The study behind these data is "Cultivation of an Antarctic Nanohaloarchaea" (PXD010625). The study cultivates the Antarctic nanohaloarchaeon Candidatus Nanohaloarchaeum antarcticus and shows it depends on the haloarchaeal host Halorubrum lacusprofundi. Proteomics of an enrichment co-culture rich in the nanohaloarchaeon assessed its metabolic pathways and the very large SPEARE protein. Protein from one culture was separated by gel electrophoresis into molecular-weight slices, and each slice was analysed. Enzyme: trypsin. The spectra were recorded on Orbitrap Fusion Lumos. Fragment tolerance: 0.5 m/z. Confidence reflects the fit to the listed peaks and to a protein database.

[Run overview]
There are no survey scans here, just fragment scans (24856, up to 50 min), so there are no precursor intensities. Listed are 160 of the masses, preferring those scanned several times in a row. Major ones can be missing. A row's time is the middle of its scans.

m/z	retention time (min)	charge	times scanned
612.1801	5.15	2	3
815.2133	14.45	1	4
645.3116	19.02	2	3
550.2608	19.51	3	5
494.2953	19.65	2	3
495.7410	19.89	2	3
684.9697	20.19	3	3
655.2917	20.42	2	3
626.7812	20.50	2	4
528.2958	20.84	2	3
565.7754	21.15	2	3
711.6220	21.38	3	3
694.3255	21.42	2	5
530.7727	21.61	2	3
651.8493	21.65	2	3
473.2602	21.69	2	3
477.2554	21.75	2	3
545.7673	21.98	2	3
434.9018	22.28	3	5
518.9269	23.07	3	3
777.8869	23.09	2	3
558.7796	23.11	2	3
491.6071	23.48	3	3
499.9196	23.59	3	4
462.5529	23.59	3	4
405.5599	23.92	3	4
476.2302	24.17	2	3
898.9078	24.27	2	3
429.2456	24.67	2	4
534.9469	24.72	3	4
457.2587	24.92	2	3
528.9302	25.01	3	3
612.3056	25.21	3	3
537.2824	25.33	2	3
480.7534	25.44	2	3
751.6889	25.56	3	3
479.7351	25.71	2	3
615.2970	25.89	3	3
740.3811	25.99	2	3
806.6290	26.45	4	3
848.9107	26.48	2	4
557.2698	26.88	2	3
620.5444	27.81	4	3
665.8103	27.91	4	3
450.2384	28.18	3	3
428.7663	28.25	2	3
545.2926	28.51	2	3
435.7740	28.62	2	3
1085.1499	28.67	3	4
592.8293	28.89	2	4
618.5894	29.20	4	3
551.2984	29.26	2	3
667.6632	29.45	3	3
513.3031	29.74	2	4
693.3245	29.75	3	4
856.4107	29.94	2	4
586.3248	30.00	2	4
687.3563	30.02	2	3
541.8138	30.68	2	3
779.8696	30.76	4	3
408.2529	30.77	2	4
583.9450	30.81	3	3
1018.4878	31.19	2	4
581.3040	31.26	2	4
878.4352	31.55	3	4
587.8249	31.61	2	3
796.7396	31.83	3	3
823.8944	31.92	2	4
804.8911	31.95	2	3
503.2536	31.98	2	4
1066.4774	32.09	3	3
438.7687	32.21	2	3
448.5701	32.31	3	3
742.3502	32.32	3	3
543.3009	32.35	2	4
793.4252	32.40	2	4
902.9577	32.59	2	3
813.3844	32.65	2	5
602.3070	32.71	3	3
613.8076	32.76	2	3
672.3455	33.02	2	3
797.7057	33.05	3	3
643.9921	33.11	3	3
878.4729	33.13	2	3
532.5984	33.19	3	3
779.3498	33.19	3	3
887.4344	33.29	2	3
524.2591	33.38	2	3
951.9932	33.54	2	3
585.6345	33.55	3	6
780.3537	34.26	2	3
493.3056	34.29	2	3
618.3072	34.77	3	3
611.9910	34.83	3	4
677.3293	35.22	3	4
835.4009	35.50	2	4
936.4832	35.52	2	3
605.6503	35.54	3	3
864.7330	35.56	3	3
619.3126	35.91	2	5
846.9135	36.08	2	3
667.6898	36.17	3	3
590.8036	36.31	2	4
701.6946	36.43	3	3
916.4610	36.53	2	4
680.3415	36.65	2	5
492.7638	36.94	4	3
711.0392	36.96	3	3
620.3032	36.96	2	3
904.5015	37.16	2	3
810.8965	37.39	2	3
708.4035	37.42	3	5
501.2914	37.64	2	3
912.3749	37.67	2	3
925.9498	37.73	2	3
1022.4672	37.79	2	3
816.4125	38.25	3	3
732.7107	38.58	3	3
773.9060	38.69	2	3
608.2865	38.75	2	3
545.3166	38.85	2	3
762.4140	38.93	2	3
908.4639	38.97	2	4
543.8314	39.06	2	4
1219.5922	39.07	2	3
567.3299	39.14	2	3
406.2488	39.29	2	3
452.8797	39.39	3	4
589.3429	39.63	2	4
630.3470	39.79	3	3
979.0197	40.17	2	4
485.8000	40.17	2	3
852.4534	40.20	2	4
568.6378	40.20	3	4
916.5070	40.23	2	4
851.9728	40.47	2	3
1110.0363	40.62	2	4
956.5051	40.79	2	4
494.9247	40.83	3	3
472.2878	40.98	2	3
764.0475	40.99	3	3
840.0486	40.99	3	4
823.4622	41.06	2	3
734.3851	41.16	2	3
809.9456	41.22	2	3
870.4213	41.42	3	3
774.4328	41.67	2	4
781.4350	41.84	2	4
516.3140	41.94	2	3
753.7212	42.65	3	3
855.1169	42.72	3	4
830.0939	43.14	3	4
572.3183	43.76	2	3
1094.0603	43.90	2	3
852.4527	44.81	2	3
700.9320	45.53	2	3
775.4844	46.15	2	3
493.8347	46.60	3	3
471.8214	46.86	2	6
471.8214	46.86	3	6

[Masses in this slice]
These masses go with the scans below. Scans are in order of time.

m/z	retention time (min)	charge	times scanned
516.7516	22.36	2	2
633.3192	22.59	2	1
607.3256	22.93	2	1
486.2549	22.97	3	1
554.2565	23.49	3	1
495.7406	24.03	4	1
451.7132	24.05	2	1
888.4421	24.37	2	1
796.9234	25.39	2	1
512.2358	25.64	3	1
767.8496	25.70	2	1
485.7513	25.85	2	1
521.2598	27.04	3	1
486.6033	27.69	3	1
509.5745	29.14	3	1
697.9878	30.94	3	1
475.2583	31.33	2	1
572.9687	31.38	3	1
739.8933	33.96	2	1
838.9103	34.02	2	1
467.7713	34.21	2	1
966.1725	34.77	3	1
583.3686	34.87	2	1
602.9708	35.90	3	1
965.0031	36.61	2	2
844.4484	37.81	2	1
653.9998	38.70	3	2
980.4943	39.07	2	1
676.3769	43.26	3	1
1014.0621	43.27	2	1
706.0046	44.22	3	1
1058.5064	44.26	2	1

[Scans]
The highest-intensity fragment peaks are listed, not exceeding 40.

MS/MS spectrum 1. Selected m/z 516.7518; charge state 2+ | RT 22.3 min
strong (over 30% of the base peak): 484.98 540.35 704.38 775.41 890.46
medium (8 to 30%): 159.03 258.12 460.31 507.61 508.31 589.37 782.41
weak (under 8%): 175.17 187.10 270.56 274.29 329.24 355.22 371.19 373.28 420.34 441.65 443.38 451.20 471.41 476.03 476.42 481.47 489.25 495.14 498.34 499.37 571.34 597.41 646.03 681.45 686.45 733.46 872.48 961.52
Ion assignments: 175.17 is y1, 274.29 is y2, 373.28 is y3, 460.31 is y4, 589.37 is y5, 704.38 is y6, 775.41 is y7, 890.46 is y8, 961.52 is y9, 481.47 is y9++, 258.12 is b3, 329.24 is b4, 355.22 is y3-H2O, 443.38 is y4-NH3, 571.34 is y5-H2O, 686.45 is y6-H2O, 872.48 is y8-H2O, 507.61 is precursor-H2O++
Suggested sequence: AADADESVVR (99%)

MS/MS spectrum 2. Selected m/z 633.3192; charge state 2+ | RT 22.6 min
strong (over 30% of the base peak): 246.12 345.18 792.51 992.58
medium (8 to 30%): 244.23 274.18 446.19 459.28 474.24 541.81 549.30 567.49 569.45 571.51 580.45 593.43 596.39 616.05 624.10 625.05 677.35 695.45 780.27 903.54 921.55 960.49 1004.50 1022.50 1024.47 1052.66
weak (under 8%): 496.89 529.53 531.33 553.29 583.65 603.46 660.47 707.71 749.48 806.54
Ion assignments: 244.23 is y2, 459.28 is y5, 596.39 is y6, 695.45 is y7, 792.51 is y8, 921.55 is y9, 992.58 is y10, 496.89 is y10++, 274.18 is b2, 345.18 is b3, 474.24 is b4, 1022.50 is b10, 677.35 is y7-H2O, 903.54 is y9-H2O, 553.29 is b5-H2O, 1004.50 is b10-H2O, 246.12 is a2, 446.19 is a4
Suggested sequence: C(cam)LAEPVHGSAPK (99%)

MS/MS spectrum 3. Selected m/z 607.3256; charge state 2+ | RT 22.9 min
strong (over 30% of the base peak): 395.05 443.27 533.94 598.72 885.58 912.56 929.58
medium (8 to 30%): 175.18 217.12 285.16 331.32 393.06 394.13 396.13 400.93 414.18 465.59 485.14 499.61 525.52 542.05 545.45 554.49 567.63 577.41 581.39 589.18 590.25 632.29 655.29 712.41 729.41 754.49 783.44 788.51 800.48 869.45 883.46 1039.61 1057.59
Ion assignments: 175.18 is y1, 331.32 is y2, 729.41 is y6, 800.48 is y7, 400.93 is y7++, 929.58 is y8, 465.59 is y8++, 533.94 is y9++, 285.16 is b2, 414.18 is b3, 485.14 is b4, 655.29 is b6, 754.49 is b7, 883.46 is b8, 1039.61 is b9, 443.27 is y3-NH3, 912.56 is y8-NH3, 598.72 is precursor-H2O++
Suggested sequence: FHEAGLVERR (99%)

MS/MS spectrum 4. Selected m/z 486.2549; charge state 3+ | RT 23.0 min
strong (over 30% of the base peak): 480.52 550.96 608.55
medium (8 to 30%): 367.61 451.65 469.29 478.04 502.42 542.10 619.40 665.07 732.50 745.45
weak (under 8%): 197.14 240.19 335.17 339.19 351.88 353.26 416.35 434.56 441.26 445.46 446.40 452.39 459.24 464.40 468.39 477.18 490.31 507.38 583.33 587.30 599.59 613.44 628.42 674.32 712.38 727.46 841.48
Ion assignments: 459.24 is y3, 351.88 is y6++, 416.35 is y7++, 451.65 is y8++, 502.42 is y9++, 550.96 is y10++, 367.61 is y10+++, 608.55 is y11++, 665.07 is y12++, 464.40 is b9++, 441.26 is y3-H2O, 583.33 is y5-H2O, 339.19 is b3-H2O, 542.10 is y10-H2O++ or y10-NH3++, 480.52 is precursor-H2O+++
Suggested sequence: QLDPTAETAAQRR (99%)

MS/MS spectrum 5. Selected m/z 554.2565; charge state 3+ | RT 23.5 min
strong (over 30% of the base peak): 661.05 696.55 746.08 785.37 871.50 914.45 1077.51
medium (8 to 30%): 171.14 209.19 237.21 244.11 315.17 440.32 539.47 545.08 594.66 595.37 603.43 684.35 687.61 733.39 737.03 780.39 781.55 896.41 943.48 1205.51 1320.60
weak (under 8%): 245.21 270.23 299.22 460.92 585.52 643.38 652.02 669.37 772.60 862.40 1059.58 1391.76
Ion assignments: 440.32 is y4, 684.35 is y6, 785.37 is y7, 914.45 is y8, 1077.51 is y9, 539.47 is y9++, 1205.51 is y10, 603.43 is y10++, 1320.60 is y11, 661.05 is y11++, 1391.76 is y12, 696.55 is y12++, 746.08 is y13++, 781.55 is y14++, 171.14 is b2, 270.23 is b3, 896.41 is y8-H2O, 1059.58 is y9-H2O, 652.02 is y11-H2O++, 737.03 is y13-H2O++, 772.60 is y14-H2O++, 545.08 is b10-H2O++
Suggested sequence: VAVADQYETEDGHAR (99%)

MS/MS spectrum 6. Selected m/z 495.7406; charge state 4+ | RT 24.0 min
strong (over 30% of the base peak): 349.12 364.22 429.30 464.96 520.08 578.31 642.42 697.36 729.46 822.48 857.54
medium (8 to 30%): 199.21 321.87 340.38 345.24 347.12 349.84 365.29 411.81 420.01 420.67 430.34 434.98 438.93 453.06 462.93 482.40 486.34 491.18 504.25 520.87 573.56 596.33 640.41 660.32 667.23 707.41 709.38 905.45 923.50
Ion assignments: none
Suggested sequence: unidentified

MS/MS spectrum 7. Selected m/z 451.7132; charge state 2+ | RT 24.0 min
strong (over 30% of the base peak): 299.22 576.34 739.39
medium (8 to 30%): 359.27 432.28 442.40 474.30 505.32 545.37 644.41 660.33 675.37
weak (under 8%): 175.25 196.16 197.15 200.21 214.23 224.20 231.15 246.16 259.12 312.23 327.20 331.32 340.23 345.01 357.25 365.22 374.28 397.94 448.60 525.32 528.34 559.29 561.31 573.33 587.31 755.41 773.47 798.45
Ion assignments: 175.25 is y1, 246.16 is y2, 374.28 is y3, 505.32 is y4, 576.34 is y5, 739.39 is y6, 327.20 is b2, 357.25 is y3-NH3, 559.29 is y5-NH3, 299.22 is a2
Suggested sequence: YYAMQAR (99%)

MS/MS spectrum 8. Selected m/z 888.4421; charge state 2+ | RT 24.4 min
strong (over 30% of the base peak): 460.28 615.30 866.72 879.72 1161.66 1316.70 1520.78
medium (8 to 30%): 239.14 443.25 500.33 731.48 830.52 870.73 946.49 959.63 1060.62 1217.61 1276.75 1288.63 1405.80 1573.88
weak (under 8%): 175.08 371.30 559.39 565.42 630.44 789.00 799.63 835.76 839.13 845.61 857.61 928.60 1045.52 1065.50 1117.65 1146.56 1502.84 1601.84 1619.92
Ion assignments: 175.08 is y1, 460.28 is y4, 559.39 is y5, 630.44 is y6, 731.48 is y7, 830.52 is y8, 959.63 is y9, 1060.62 is y10, 1161.66 is y11, 1276.75 is y12, 1405.80 is y13, 1520.78 is y14, 839.13 is y15++, 371.30 is b3, 500.33 is b4, 615.30 is b5, 946.49 is b8, 1045.52 is b9, 1146.56 is b10, 1217.61 is b11, 1316.70 is b12, 1601.84 is b15, 443.25 is y4-NH3, 1502.84 is y14-H2O, 239.14 is b2-NH3, 928.60 is b8-H2O, 1288.63 is a12, 1573.88 is a15, 879.72 is precursor-H2O++
Suggested sequence: VRDEDTTEVTAVPSTR (99%)

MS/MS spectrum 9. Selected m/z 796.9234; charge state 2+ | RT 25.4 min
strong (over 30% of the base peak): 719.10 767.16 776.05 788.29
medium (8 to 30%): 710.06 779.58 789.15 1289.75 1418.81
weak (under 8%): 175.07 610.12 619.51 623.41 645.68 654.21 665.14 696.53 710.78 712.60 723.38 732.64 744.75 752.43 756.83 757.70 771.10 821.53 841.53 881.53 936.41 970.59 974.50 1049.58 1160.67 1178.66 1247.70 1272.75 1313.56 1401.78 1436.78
Ion assignments: 175.07 is y1, 623.41 is y4, 752.43 is y5, 881.53 is y6, 619.51 is y9++, 712.60 is b6, 841.53 is b7, 970.59 is b8, 1289.75 is b10, 1418.81 is b11, 710.06 is b11++, 1272.75 is b10-NH3, 1401.78 is b11-NH3, 788.29 is precursor-H2O++
Suggested sequence: LLETVREEYRER (85%)

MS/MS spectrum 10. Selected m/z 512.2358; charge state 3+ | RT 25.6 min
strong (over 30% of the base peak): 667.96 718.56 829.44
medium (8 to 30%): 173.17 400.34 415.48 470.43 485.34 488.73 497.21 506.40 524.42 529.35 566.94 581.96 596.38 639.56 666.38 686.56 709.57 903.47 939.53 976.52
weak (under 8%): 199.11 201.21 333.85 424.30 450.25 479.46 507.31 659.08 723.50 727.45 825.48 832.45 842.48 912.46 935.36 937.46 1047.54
Ion assignments: 400.34 is y4, 529.35 is y5, 666.38 is y6, 333.85 is y6++, 829.44 is y7, 415.48 is y7++, 976.52 is y8, 488.73 is y8++, 1047.54 is y9, 524.42 is y9++, 581.96 is y10++, 639.56 is y11++, 667.96 is y12++, 718.56 is y13++, 479.46 is y13+++, 201.21 is b2, 709.57 is y13-H2O++, 173.17 is a2, 506.40 is precursor-H2O+++
Suggested sequence: VTGDDAFYHEGPAR (99%)

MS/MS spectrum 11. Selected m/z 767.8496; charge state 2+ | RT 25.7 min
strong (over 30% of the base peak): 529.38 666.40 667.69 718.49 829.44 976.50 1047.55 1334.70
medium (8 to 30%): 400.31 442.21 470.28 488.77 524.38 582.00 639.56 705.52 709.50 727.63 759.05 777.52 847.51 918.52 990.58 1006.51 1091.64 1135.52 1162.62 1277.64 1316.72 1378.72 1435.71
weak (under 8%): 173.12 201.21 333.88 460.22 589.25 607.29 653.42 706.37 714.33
Same neutral mass as scan 10, at another charge and at about the same time. Recurring here: scan 10's y8, y8++, y9, y9++, y10++, y11++, y12++ and y13++.
Ion assignments: 400.31 is y4, 529.38 is y5, 666.40 is y6, 829.44 is y7, 976.50 is y8, 488.77 is y8++, 1047.55 is y9, 524.38 is y9++, 1162.62 is y10, 582.00 is y10++, 1277.64 is y11, 639.56 is y11++, 1334.70 is y12, 667.69 is y12++, 1435.71 is y13, 718.49 is y13++, 201.21 is b2, 706.37 is b7, 1006.51 is b9, 1135.52 is b10, 1316.72 is y12-H2O, 709.50 is y13-H2O++, 470.28 is b5-H2O, 173.12 is a2, 460.22 is a5, 759.05 is precursor-H2O++
Suggested sequence: VTGDDAFYHEGPAR (99%)

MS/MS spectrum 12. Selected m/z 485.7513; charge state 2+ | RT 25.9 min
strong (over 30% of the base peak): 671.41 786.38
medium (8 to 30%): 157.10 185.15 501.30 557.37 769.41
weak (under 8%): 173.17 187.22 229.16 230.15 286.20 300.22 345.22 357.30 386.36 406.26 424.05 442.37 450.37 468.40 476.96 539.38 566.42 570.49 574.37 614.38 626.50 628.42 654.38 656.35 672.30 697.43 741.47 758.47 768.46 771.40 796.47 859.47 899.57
Ion assignments: 230.15 is y2, 345.22 is y3, 501.30 is y4, 614.38 is y5, 671.41 is y6, 786.38 is y7, 899.57 is y8, 450.37 is y8++, 185.15 is b2, 300.22 is b3, 357.30 is b4, 626.50 is b6, 741.47 is b7, 654.38 is y6-NH3, 768.46 is y7-H2O, 769.41 is y7-NH3, 157.10 is a2, 442.37 is a5, 476.96 is precursor-H2O++, 672.30 is y6 iso1
Suggested sequence: ALDGLRDPN (99%)

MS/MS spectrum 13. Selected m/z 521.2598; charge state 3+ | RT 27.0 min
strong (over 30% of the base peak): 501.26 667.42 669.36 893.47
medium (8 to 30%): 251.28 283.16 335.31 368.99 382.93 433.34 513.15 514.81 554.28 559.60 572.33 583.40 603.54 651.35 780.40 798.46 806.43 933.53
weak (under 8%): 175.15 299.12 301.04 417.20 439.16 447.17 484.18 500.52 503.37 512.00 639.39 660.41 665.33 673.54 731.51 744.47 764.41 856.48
Ion assignments: 175.15 is y1, 501.26 is y4, 251.28 is y4++, 572.33 is y5, 669.36 is y6, 335.31 is y6++, 798.46 is y7, 554.28 is b4, 667.42 is b5, 764.41 is b6, 382.93 is b6++, 893.47 is b7, 447.17 is b7++, 484.18 is y4-NH3, 651.35 is y6-H2O, 780.40 is y7-H2O, 283.16 is a2, 639.39 is a5
Suggested sequence: FYKDLPEPAPNDR (99%)

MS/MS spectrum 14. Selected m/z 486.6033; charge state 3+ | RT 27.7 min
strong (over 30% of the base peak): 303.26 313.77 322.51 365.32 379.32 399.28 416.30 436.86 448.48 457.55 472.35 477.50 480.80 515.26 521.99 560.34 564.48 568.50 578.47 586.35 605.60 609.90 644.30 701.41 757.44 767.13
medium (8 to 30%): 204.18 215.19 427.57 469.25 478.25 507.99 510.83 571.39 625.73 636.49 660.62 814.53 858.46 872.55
Ion assignments: 204.18 is y2, 303.26 is y3, 416.30 is y4, 586.35 is y6, 701.41 is y7, 814.53 is y8, 472.35 is y9++, 448.48 is y12+++, 515.26 is b4, 644.30 is b5, 757.44 is b6, 379.32 is b6++, 872.55 is b7, 436.86 is b7++, 521.99 is b9++, 578.47 is b10++, 469.25 is y5-H2O, 480.80 is precursor-H2O+++
Suggested sequence: DRDKEIDVALVGK (99%)

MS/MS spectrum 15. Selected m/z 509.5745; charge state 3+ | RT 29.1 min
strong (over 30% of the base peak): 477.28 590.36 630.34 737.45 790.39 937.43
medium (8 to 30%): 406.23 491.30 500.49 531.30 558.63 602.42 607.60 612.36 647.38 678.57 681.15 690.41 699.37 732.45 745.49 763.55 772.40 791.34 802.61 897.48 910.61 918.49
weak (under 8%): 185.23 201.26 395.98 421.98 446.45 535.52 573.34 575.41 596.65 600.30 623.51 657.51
Ion assignments: 406.23 is y3, 477.28 is y4, 590.36 is y5, 737.45 is y6, 897.48 is y7, 531.30 is b5, 630.34 is b6, 790.39 is b7, 395.98 is b7++, 937.43 is b8, 573.34 is y5-NH3, 612.36 is b6-H2O, 772.40 is b7-H2O, 791.34 is b7 iso1
Suggested sequence: KEGTDVC(cam)FLAC(cam)AR (99%)

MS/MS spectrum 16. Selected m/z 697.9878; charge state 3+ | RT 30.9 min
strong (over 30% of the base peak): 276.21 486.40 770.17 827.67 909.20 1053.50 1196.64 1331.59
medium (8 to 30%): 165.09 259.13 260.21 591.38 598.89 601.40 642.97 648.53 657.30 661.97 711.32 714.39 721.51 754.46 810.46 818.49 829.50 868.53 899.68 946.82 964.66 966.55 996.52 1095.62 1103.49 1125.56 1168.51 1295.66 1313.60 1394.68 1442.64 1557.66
Ion assignments: 260.21 is y2, 486.40 is y4, 601.40 is y5, 714.39 is y6, 829.50 is y7, 966.55 is y8, 1095.62 is y9, 1196.64 is y10, 598.89 is y10++, 1295.66 is y11, 648.53 is y11++, 770.17 is y14++, 827.67 is y15++, 909.20 is y16++, 276.21 is b2, 818.49 is y15-H2O++, 259.13 is b2-NH3, 868.53 is a8, 964.66 is b17-H2O++ or y17-NH3++
Suggested sequence: FQYDGGEVTEHDLDPEIK (99%)

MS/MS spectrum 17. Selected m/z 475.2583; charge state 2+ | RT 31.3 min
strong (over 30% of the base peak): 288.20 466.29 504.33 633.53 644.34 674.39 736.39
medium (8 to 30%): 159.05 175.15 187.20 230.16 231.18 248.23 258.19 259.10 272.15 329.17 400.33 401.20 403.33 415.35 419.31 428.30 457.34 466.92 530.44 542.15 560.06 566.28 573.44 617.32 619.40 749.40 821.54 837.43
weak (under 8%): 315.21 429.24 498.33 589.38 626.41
Ion assignments: 175.15 is y1, 288.20 is y2, 403.33 is y3, 504.33 is y4, 617.32 is y5, 674.39 is y6, 821.54 is y7, 258.19 is b2-H2O, 315.21 is b3-H2O, 428.30 is b4-H2O, 644.34 is b6-H2O, 248.23 is a2, 466.29 is precursor-H2O++
Suggested sequence: QFGITDIR (99%)

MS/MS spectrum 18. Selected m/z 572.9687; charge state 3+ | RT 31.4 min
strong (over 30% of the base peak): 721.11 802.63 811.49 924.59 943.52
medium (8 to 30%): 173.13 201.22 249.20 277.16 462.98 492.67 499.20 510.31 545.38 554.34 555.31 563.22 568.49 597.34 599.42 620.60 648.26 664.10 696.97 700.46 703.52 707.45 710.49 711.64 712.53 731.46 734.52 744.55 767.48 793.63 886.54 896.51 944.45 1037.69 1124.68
Ion assignments: 510.31 is y4, 597.34 is y5, 710.49 is y6, 811.49 is y7, 924.59 is y8, 462.98 is y8++, 1037.69 is y9, 1124.68 is y10, 563.22 is y10++, 620.60 is y11++, 721.11 is y13++, 802.63 is y14++, 277.16 is b2, 249.20 is a2, 664.10 is y12++ or b12-H2O++, 711.64 is y6 iso1
Suggested sequence: IYNSDSILTLSHTPR (99%)

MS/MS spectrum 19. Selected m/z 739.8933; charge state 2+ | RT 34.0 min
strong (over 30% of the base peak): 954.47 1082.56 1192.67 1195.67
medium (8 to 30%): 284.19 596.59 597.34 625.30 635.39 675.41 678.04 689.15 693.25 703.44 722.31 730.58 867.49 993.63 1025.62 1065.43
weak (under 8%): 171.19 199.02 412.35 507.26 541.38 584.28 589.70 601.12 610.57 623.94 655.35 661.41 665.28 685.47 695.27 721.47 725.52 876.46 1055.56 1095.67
Ion assignments: 507.26 is y4, 635.39 is y5, 867.49 is y7, 954.47 is y8, 1025.62 is y9, 1082.56 is y10, 1195.67 is y11, 171.19 is b2, 284.19 is b3, 725.52 is b8-H2O
Suggested sequence: VAIIGASMTQFGQR (99%)

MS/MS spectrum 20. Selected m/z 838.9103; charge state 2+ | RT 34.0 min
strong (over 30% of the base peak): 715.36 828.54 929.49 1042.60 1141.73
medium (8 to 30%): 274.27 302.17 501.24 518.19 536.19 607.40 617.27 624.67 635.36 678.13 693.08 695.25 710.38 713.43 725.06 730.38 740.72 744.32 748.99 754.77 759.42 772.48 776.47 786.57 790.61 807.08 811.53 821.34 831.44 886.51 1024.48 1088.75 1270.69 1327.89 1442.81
Ion assignments: 274.27 is y2, 715.36 is y6, 828.54 is y7, 929.49 is y8, 1042.60 is y9, 1141.73 is y10, 1327.89 is y12, 1442.81 is y13, 536.19 is b5, 635.36 is b6, 811.53 is y7-NH3, 786.57 is y14-H2O++, 518.19 is b5-H2O, 617.27 is b6-H2O, 730.38 is b7-H2O, 831.44 is b8-H2O, 607.40 is a6, 1270.69 is y11 or b12-H2O
Suggested sequence: SFDGEVITLPNDDVR (99%)

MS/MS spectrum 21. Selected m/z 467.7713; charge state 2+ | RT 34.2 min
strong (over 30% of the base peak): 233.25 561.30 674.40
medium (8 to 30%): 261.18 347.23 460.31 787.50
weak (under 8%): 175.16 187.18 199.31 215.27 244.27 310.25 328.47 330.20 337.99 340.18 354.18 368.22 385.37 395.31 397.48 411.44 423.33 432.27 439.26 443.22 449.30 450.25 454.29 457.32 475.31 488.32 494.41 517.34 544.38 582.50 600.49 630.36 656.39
Ion assignments: 175.16 is y1, 347.23 is y3, 460.31 is y4, 561.30 is y5, 674.40 is y6, 337.99 is y6++, 787.50 is y7, 261.18 is b2, 330.20 is y3-NH3, 656.39 is y6-H2O, 457.32 is b4-H2O, 233.25 is a2
Suggested sequence: FLITIGDR (99%)

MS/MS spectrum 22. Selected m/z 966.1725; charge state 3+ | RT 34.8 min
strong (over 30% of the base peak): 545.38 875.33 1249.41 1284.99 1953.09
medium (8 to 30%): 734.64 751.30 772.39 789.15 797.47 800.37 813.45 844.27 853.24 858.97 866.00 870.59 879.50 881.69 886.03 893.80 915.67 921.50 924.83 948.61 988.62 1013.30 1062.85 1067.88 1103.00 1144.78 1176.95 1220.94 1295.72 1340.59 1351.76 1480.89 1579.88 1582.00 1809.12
Ion assignments: 545.38 is y5, 988.62 is y10, 1144.78 is y12, 1582.00 is y17, 1809.12 is y19, 948.61 is y20++, 1013.30 is y21++, 1220.94 is y25++, 1249.41 is y26++, 1284.99 is y27++, 1176.95 is b25++, 813.45 is y8-NH3, 1062.85 is y22++ or b23++
Suggested sequence: SLQAGSNDVESARPGGLLGVGTGLDPSLTK (90%)

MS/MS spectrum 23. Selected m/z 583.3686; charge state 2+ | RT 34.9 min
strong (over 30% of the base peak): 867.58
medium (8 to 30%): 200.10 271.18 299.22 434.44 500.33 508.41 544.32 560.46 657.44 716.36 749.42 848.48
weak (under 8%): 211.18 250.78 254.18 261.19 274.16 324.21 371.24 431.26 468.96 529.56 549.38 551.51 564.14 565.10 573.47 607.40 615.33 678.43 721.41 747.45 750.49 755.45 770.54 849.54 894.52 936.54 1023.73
Ion assignments: 261.19 is y2, 431.26 is y4, 544.32 is y5, 657.44 is y6, 770.54 is y7, 867.58 is y8, 434.44 is y8++, 1023.73 is y10, 200.10 is b3, 299.22 is b4, 271.18 is a4
Suggested sequence: AAGVPLIIAVNK (99%)

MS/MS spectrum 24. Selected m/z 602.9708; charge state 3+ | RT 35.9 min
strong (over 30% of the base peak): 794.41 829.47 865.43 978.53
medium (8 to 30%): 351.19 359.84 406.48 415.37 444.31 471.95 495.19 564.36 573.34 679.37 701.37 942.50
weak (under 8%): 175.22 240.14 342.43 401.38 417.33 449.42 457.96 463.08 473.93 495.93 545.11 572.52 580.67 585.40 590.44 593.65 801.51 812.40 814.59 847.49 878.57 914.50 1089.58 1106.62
Ion assignments: 175.22 is y1, 417.33 is y3, 564.36 is y4, 679.37 is y5, 794.41 is y6, 865.43 is y7, 978.53 is y8, 1106.62 is y9, 444.31 is b4, 573.34 is b5, 701.37 is b6, 351.19 is b6++, 829.47 is b7, 415.37 is b7++, 942.50 is b8, 471.95 is b8++, 847.49 is y7-H2O, 1089.58 is y9-NH3, 812.40 is b7-NH3, 406.48 is b7-H2O++
Suggested sequence: SRSIEQQLADDFIER (99%)

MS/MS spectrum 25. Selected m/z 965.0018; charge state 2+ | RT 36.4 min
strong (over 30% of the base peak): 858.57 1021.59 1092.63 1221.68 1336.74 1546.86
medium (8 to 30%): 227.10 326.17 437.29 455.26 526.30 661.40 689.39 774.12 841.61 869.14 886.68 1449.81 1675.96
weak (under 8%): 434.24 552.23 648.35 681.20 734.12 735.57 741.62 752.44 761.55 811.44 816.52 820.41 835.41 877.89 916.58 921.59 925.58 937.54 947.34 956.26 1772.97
Ion assignments: 434.24 is y4, 648.35 is y6, 761.55 is y7, 858.57 is y8, 1021.59 is y9, 1092.63 is y10, 1221.68 is y11, 1336.74 is y12, 1449.81 is y13, 1546.86 is y14, 774.12 is y14++, 1675.96 is y15, 1772.97 is y16, 841.61 is y8-NH3, 820.41 is b8-NH3, 956.26 is precursor-H2O++
Suggested sequence: GVPEPIDEAYPLTLTTGR (99%)

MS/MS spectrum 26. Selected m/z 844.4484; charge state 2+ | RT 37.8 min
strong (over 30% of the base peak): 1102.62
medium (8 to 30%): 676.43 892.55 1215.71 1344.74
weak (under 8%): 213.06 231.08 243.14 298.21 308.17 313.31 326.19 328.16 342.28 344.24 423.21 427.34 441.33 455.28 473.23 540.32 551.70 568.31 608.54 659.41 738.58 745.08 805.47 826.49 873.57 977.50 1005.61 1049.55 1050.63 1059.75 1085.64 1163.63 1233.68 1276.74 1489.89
Ion assignments: 676.43 is y6, 805.47 is y7, 892.55 is y8, 1005.61 is y9, 1102.62 is y10, 551.70 is y10++, 1215.71 is y11, 1344.74 is y12, 344.24 is b3, 473.23 is b4, 659.41 is y6-NH3, 1085.64 is y10-NH3, 213.06 is b2-H2O, 326.19 is b3-H2O, 455.28 is b4-H2O, 568.31 is b5-H2O
Suggested sequence: ETIELPLSEPGVFTR (99%)

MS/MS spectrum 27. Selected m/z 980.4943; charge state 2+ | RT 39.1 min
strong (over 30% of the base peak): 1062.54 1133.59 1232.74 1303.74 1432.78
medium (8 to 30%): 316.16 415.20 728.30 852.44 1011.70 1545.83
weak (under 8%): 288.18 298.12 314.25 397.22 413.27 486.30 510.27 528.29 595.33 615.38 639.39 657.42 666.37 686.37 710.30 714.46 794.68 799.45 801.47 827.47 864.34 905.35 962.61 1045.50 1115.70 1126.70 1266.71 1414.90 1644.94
Ion assignments: 595.33 is y4, 666.37 is y5, 852.44 is y7, 1062.54 is y9, 1133.59 is y10, 1232.74 is y11, 1303.74 is y12, 1432.78 is y13, 1545.83 is y14, 1644.94 is y15, 316.16 is b2, 415.20 is b3, 528.29 is b4, 657.42 is b5, 728.30 is b6, 827.47 is b7, 1045.50 is y9-NH3, 1115.70 is y10-H2O, 298.12 is b2-H2O, 397.22 is b3-H2O, 510.27 is b4-H2O, 639.39 is b5-H2O, 710.30 is b6-H2O, 288.18 is a2, 799.45 is a7, 1266.71 is a12
Suggested sequence: EWVIEAVAPLGEAYQER (99%)

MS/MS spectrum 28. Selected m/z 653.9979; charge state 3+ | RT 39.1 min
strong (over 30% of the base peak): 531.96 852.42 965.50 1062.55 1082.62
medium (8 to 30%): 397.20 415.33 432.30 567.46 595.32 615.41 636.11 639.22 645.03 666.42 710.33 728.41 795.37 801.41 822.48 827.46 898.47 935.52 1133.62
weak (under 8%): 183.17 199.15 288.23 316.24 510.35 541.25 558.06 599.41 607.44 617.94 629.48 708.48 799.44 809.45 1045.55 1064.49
Same neutral mass as scan 27, in a different charge state and at about the same time. Recurring here: that scan's b2, b6, b7, y4, y5, y7, y9 and y10.
Ion assignments: 432.30 is y3, 595.32 is y4, 666.42 is y5, 795.37 is y6, 852.42 is y7, 965.50 is y8, 1062.55 is y9, 531.96 is y9++, 1133.62 is y10, 567.46 is y10++, 316.24 is b2, 728.41 is b6, 827.46 is b7, 898.47 is b8, 1045.55 is y9-NH3, 397.20 is b3-H2O, 510.35 is b4-H2O, 710.33 is b6-H2O, 809.45 is b7-H2O, 288.23 is a2, 799.44 is a7
Suggested sequence: EWVIEAVAPLGEAYQER (99%)

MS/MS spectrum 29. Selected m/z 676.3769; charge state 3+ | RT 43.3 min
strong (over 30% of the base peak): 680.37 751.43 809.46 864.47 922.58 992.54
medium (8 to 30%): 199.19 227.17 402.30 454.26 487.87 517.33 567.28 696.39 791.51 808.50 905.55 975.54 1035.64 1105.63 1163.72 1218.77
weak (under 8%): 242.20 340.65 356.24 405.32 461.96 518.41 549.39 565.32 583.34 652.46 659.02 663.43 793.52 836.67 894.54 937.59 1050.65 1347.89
Ion assignments: 402.30 is y3, 517.33 is y4, 680.37 is y5, 751.43 is y6, 864.47 is y7, 992.54 is y8, 1105.63 is y9, 1218.77 is y10, 836.67 is y14++, 227.17 is b2, 356.24 is b3, 567.28 is b5, 809.46 is b7, 405.32 is b7++, 922.58 is b8, 461.96 is b8++, 1035.64 is b9, 1163.72 is b10, 975.54 is y8-NH3, 487.87 is y8-H2O++, 549.39 is b5-H2O, 791.51 is b7-H2O, 905.55 is b8-NH3, 199.19 is a2, 652.46 is a6
Suggested sequence: ILEPNLEILQIAYDQVR (99%)

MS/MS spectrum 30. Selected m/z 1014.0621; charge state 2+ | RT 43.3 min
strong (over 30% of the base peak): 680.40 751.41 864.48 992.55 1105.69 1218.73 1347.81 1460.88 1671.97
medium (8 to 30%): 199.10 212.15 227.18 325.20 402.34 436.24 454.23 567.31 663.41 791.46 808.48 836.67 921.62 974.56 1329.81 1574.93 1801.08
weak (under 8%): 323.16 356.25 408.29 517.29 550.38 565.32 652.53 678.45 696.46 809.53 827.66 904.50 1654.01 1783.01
The same neutral mass as scan 29, in a different charge state and at about the same time. Recurring here: scan 29's y4, y5, y6, y7, y8, y9, y10 and y14++.
Ion assignments: 402.34 is y3, 517.29 is y4, 680.40 is y5, 751.41 is y6, 864.48 is y7, 992.55 is y8, 1105.69 is y9, 1218.73 is y10, 1347.81 is y11, 1460.88 is y12, 1574.93 is y13, 1671.97 is y14, 836.67 is y14++, 1801.08 is y15, 227.18 is b2, 356.25 is b3, 567.31 is b5, 809.53 is b7, 974.56 is y8-H2O, 1654.01 is y14-H2O, 827.66 is y14-H2O++, 1783.01 is y15-H2O, 550.38 is b5-NH3, 663.41 is b6-NH3, 791.46 is b7-H2O, 904.50 is b8-H2O, 199.10 is a2, 652.53 is a6, 1329.81 is b12-H2O or y11-H2O
Suggested sequence: ILEPNLEILQIAYDQVR (99%)

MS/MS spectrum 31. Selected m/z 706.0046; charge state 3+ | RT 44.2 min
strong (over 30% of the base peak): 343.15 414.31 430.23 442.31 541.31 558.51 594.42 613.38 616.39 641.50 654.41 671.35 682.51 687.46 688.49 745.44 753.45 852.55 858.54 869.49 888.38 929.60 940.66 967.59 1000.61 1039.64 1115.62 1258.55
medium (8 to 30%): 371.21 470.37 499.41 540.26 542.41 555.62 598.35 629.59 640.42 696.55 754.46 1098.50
Ion assignments: 430.23 is y4, 616.39 is y5, 745.44 is y6, 858.54 is y7, 929.60 is y8, 1000.61 is y9, 1115.62 is y10, 558.51 is y10++, 888.38 is b8, 594.42 is b11++, 1258.55 is b12, 629.59 is b12++, 598.35 is y5-H2O, 1098.50 is b10-H2O
Suggested sequence: TC(cam)SPPETDLDAALEWLAAR (90%)

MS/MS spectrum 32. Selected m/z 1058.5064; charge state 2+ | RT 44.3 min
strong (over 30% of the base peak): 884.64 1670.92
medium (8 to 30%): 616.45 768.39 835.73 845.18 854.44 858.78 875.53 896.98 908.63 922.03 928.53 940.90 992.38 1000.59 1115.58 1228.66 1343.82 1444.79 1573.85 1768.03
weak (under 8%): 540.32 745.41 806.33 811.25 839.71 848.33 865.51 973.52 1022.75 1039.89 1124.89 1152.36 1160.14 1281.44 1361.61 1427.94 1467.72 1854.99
Same neutral mass as scan 31, at another charge and at about the same time. Shared peaks include that scan's y5, y7, y9 and y10.
Ion assignments: 616.45 is y5, 858.78 is y7, 1000.59 is y9, 1115.58 is y10, 1228.66 is y11, 1343.82 is y12, 1444.79 is y13, 1573.85 is y14, 1670.92 is y15, 1768.03 is y16, 884.64 is y16++, 1854.99 is y17, 1427.94 is y13-NH3, 875.53 is y16-H2O++, 973.52 is a9
Suggested sequence: TC(cam)SPPETDLDAALEWLAAR (99%)

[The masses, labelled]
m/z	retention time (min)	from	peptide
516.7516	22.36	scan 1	AADADESVVR
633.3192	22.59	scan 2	C(cam)LAEPVHGSAPK
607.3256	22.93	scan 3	FHEAGLVERR
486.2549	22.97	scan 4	QLDPTAETAAQRR
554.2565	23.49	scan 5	VAVADQYETEDGHAR
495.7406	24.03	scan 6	unknown
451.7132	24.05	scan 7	YYAMQAR
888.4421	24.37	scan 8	VRDEDTTEVTAVPSTR
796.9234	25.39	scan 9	LLETVREEYRER
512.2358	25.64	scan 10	VTGDDAFYHEGPAR
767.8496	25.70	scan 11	VTGDDAFYHEGPAR
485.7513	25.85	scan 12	ALDGLRDPN
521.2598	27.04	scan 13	FYKDLPEPAPNDR
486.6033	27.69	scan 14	DRDKEIDVALVGK
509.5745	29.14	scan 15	KEGTDVC(cam)FLAC(cam)AR
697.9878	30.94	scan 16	FQYDGGEVTEHDLDPEIK
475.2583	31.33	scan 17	QFGITDIR
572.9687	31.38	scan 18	IYNSDSILTLSHTPR
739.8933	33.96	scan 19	VAIIGASMTQFGQR
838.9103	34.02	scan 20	SFDGEVITLPNDDVR
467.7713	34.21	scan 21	FLITIGDR
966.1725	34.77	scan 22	SLQAGSNDVESARPGGLLGVGTGLDPSLTK
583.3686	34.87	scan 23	AAGVPLIIAVNK
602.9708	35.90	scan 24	SRSIEQQLADDFIER
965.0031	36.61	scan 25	GVPEPIDEAYPLTLTTGR
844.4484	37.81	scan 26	ETIELPLSEPGVFTR
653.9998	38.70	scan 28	EWVIEAVAPLGEAYQER
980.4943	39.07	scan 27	EWVIEAVAPLGEAYQER
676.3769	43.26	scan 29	ILEPNLEILQIAYDQVR
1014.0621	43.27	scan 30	ILEPNLEILQIAYDQVR
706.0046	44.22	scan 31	TC(cam)SPPETDLDAALEWLAAR
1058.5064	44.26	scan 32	TC(cam)SPPETDLDAALEWLAAR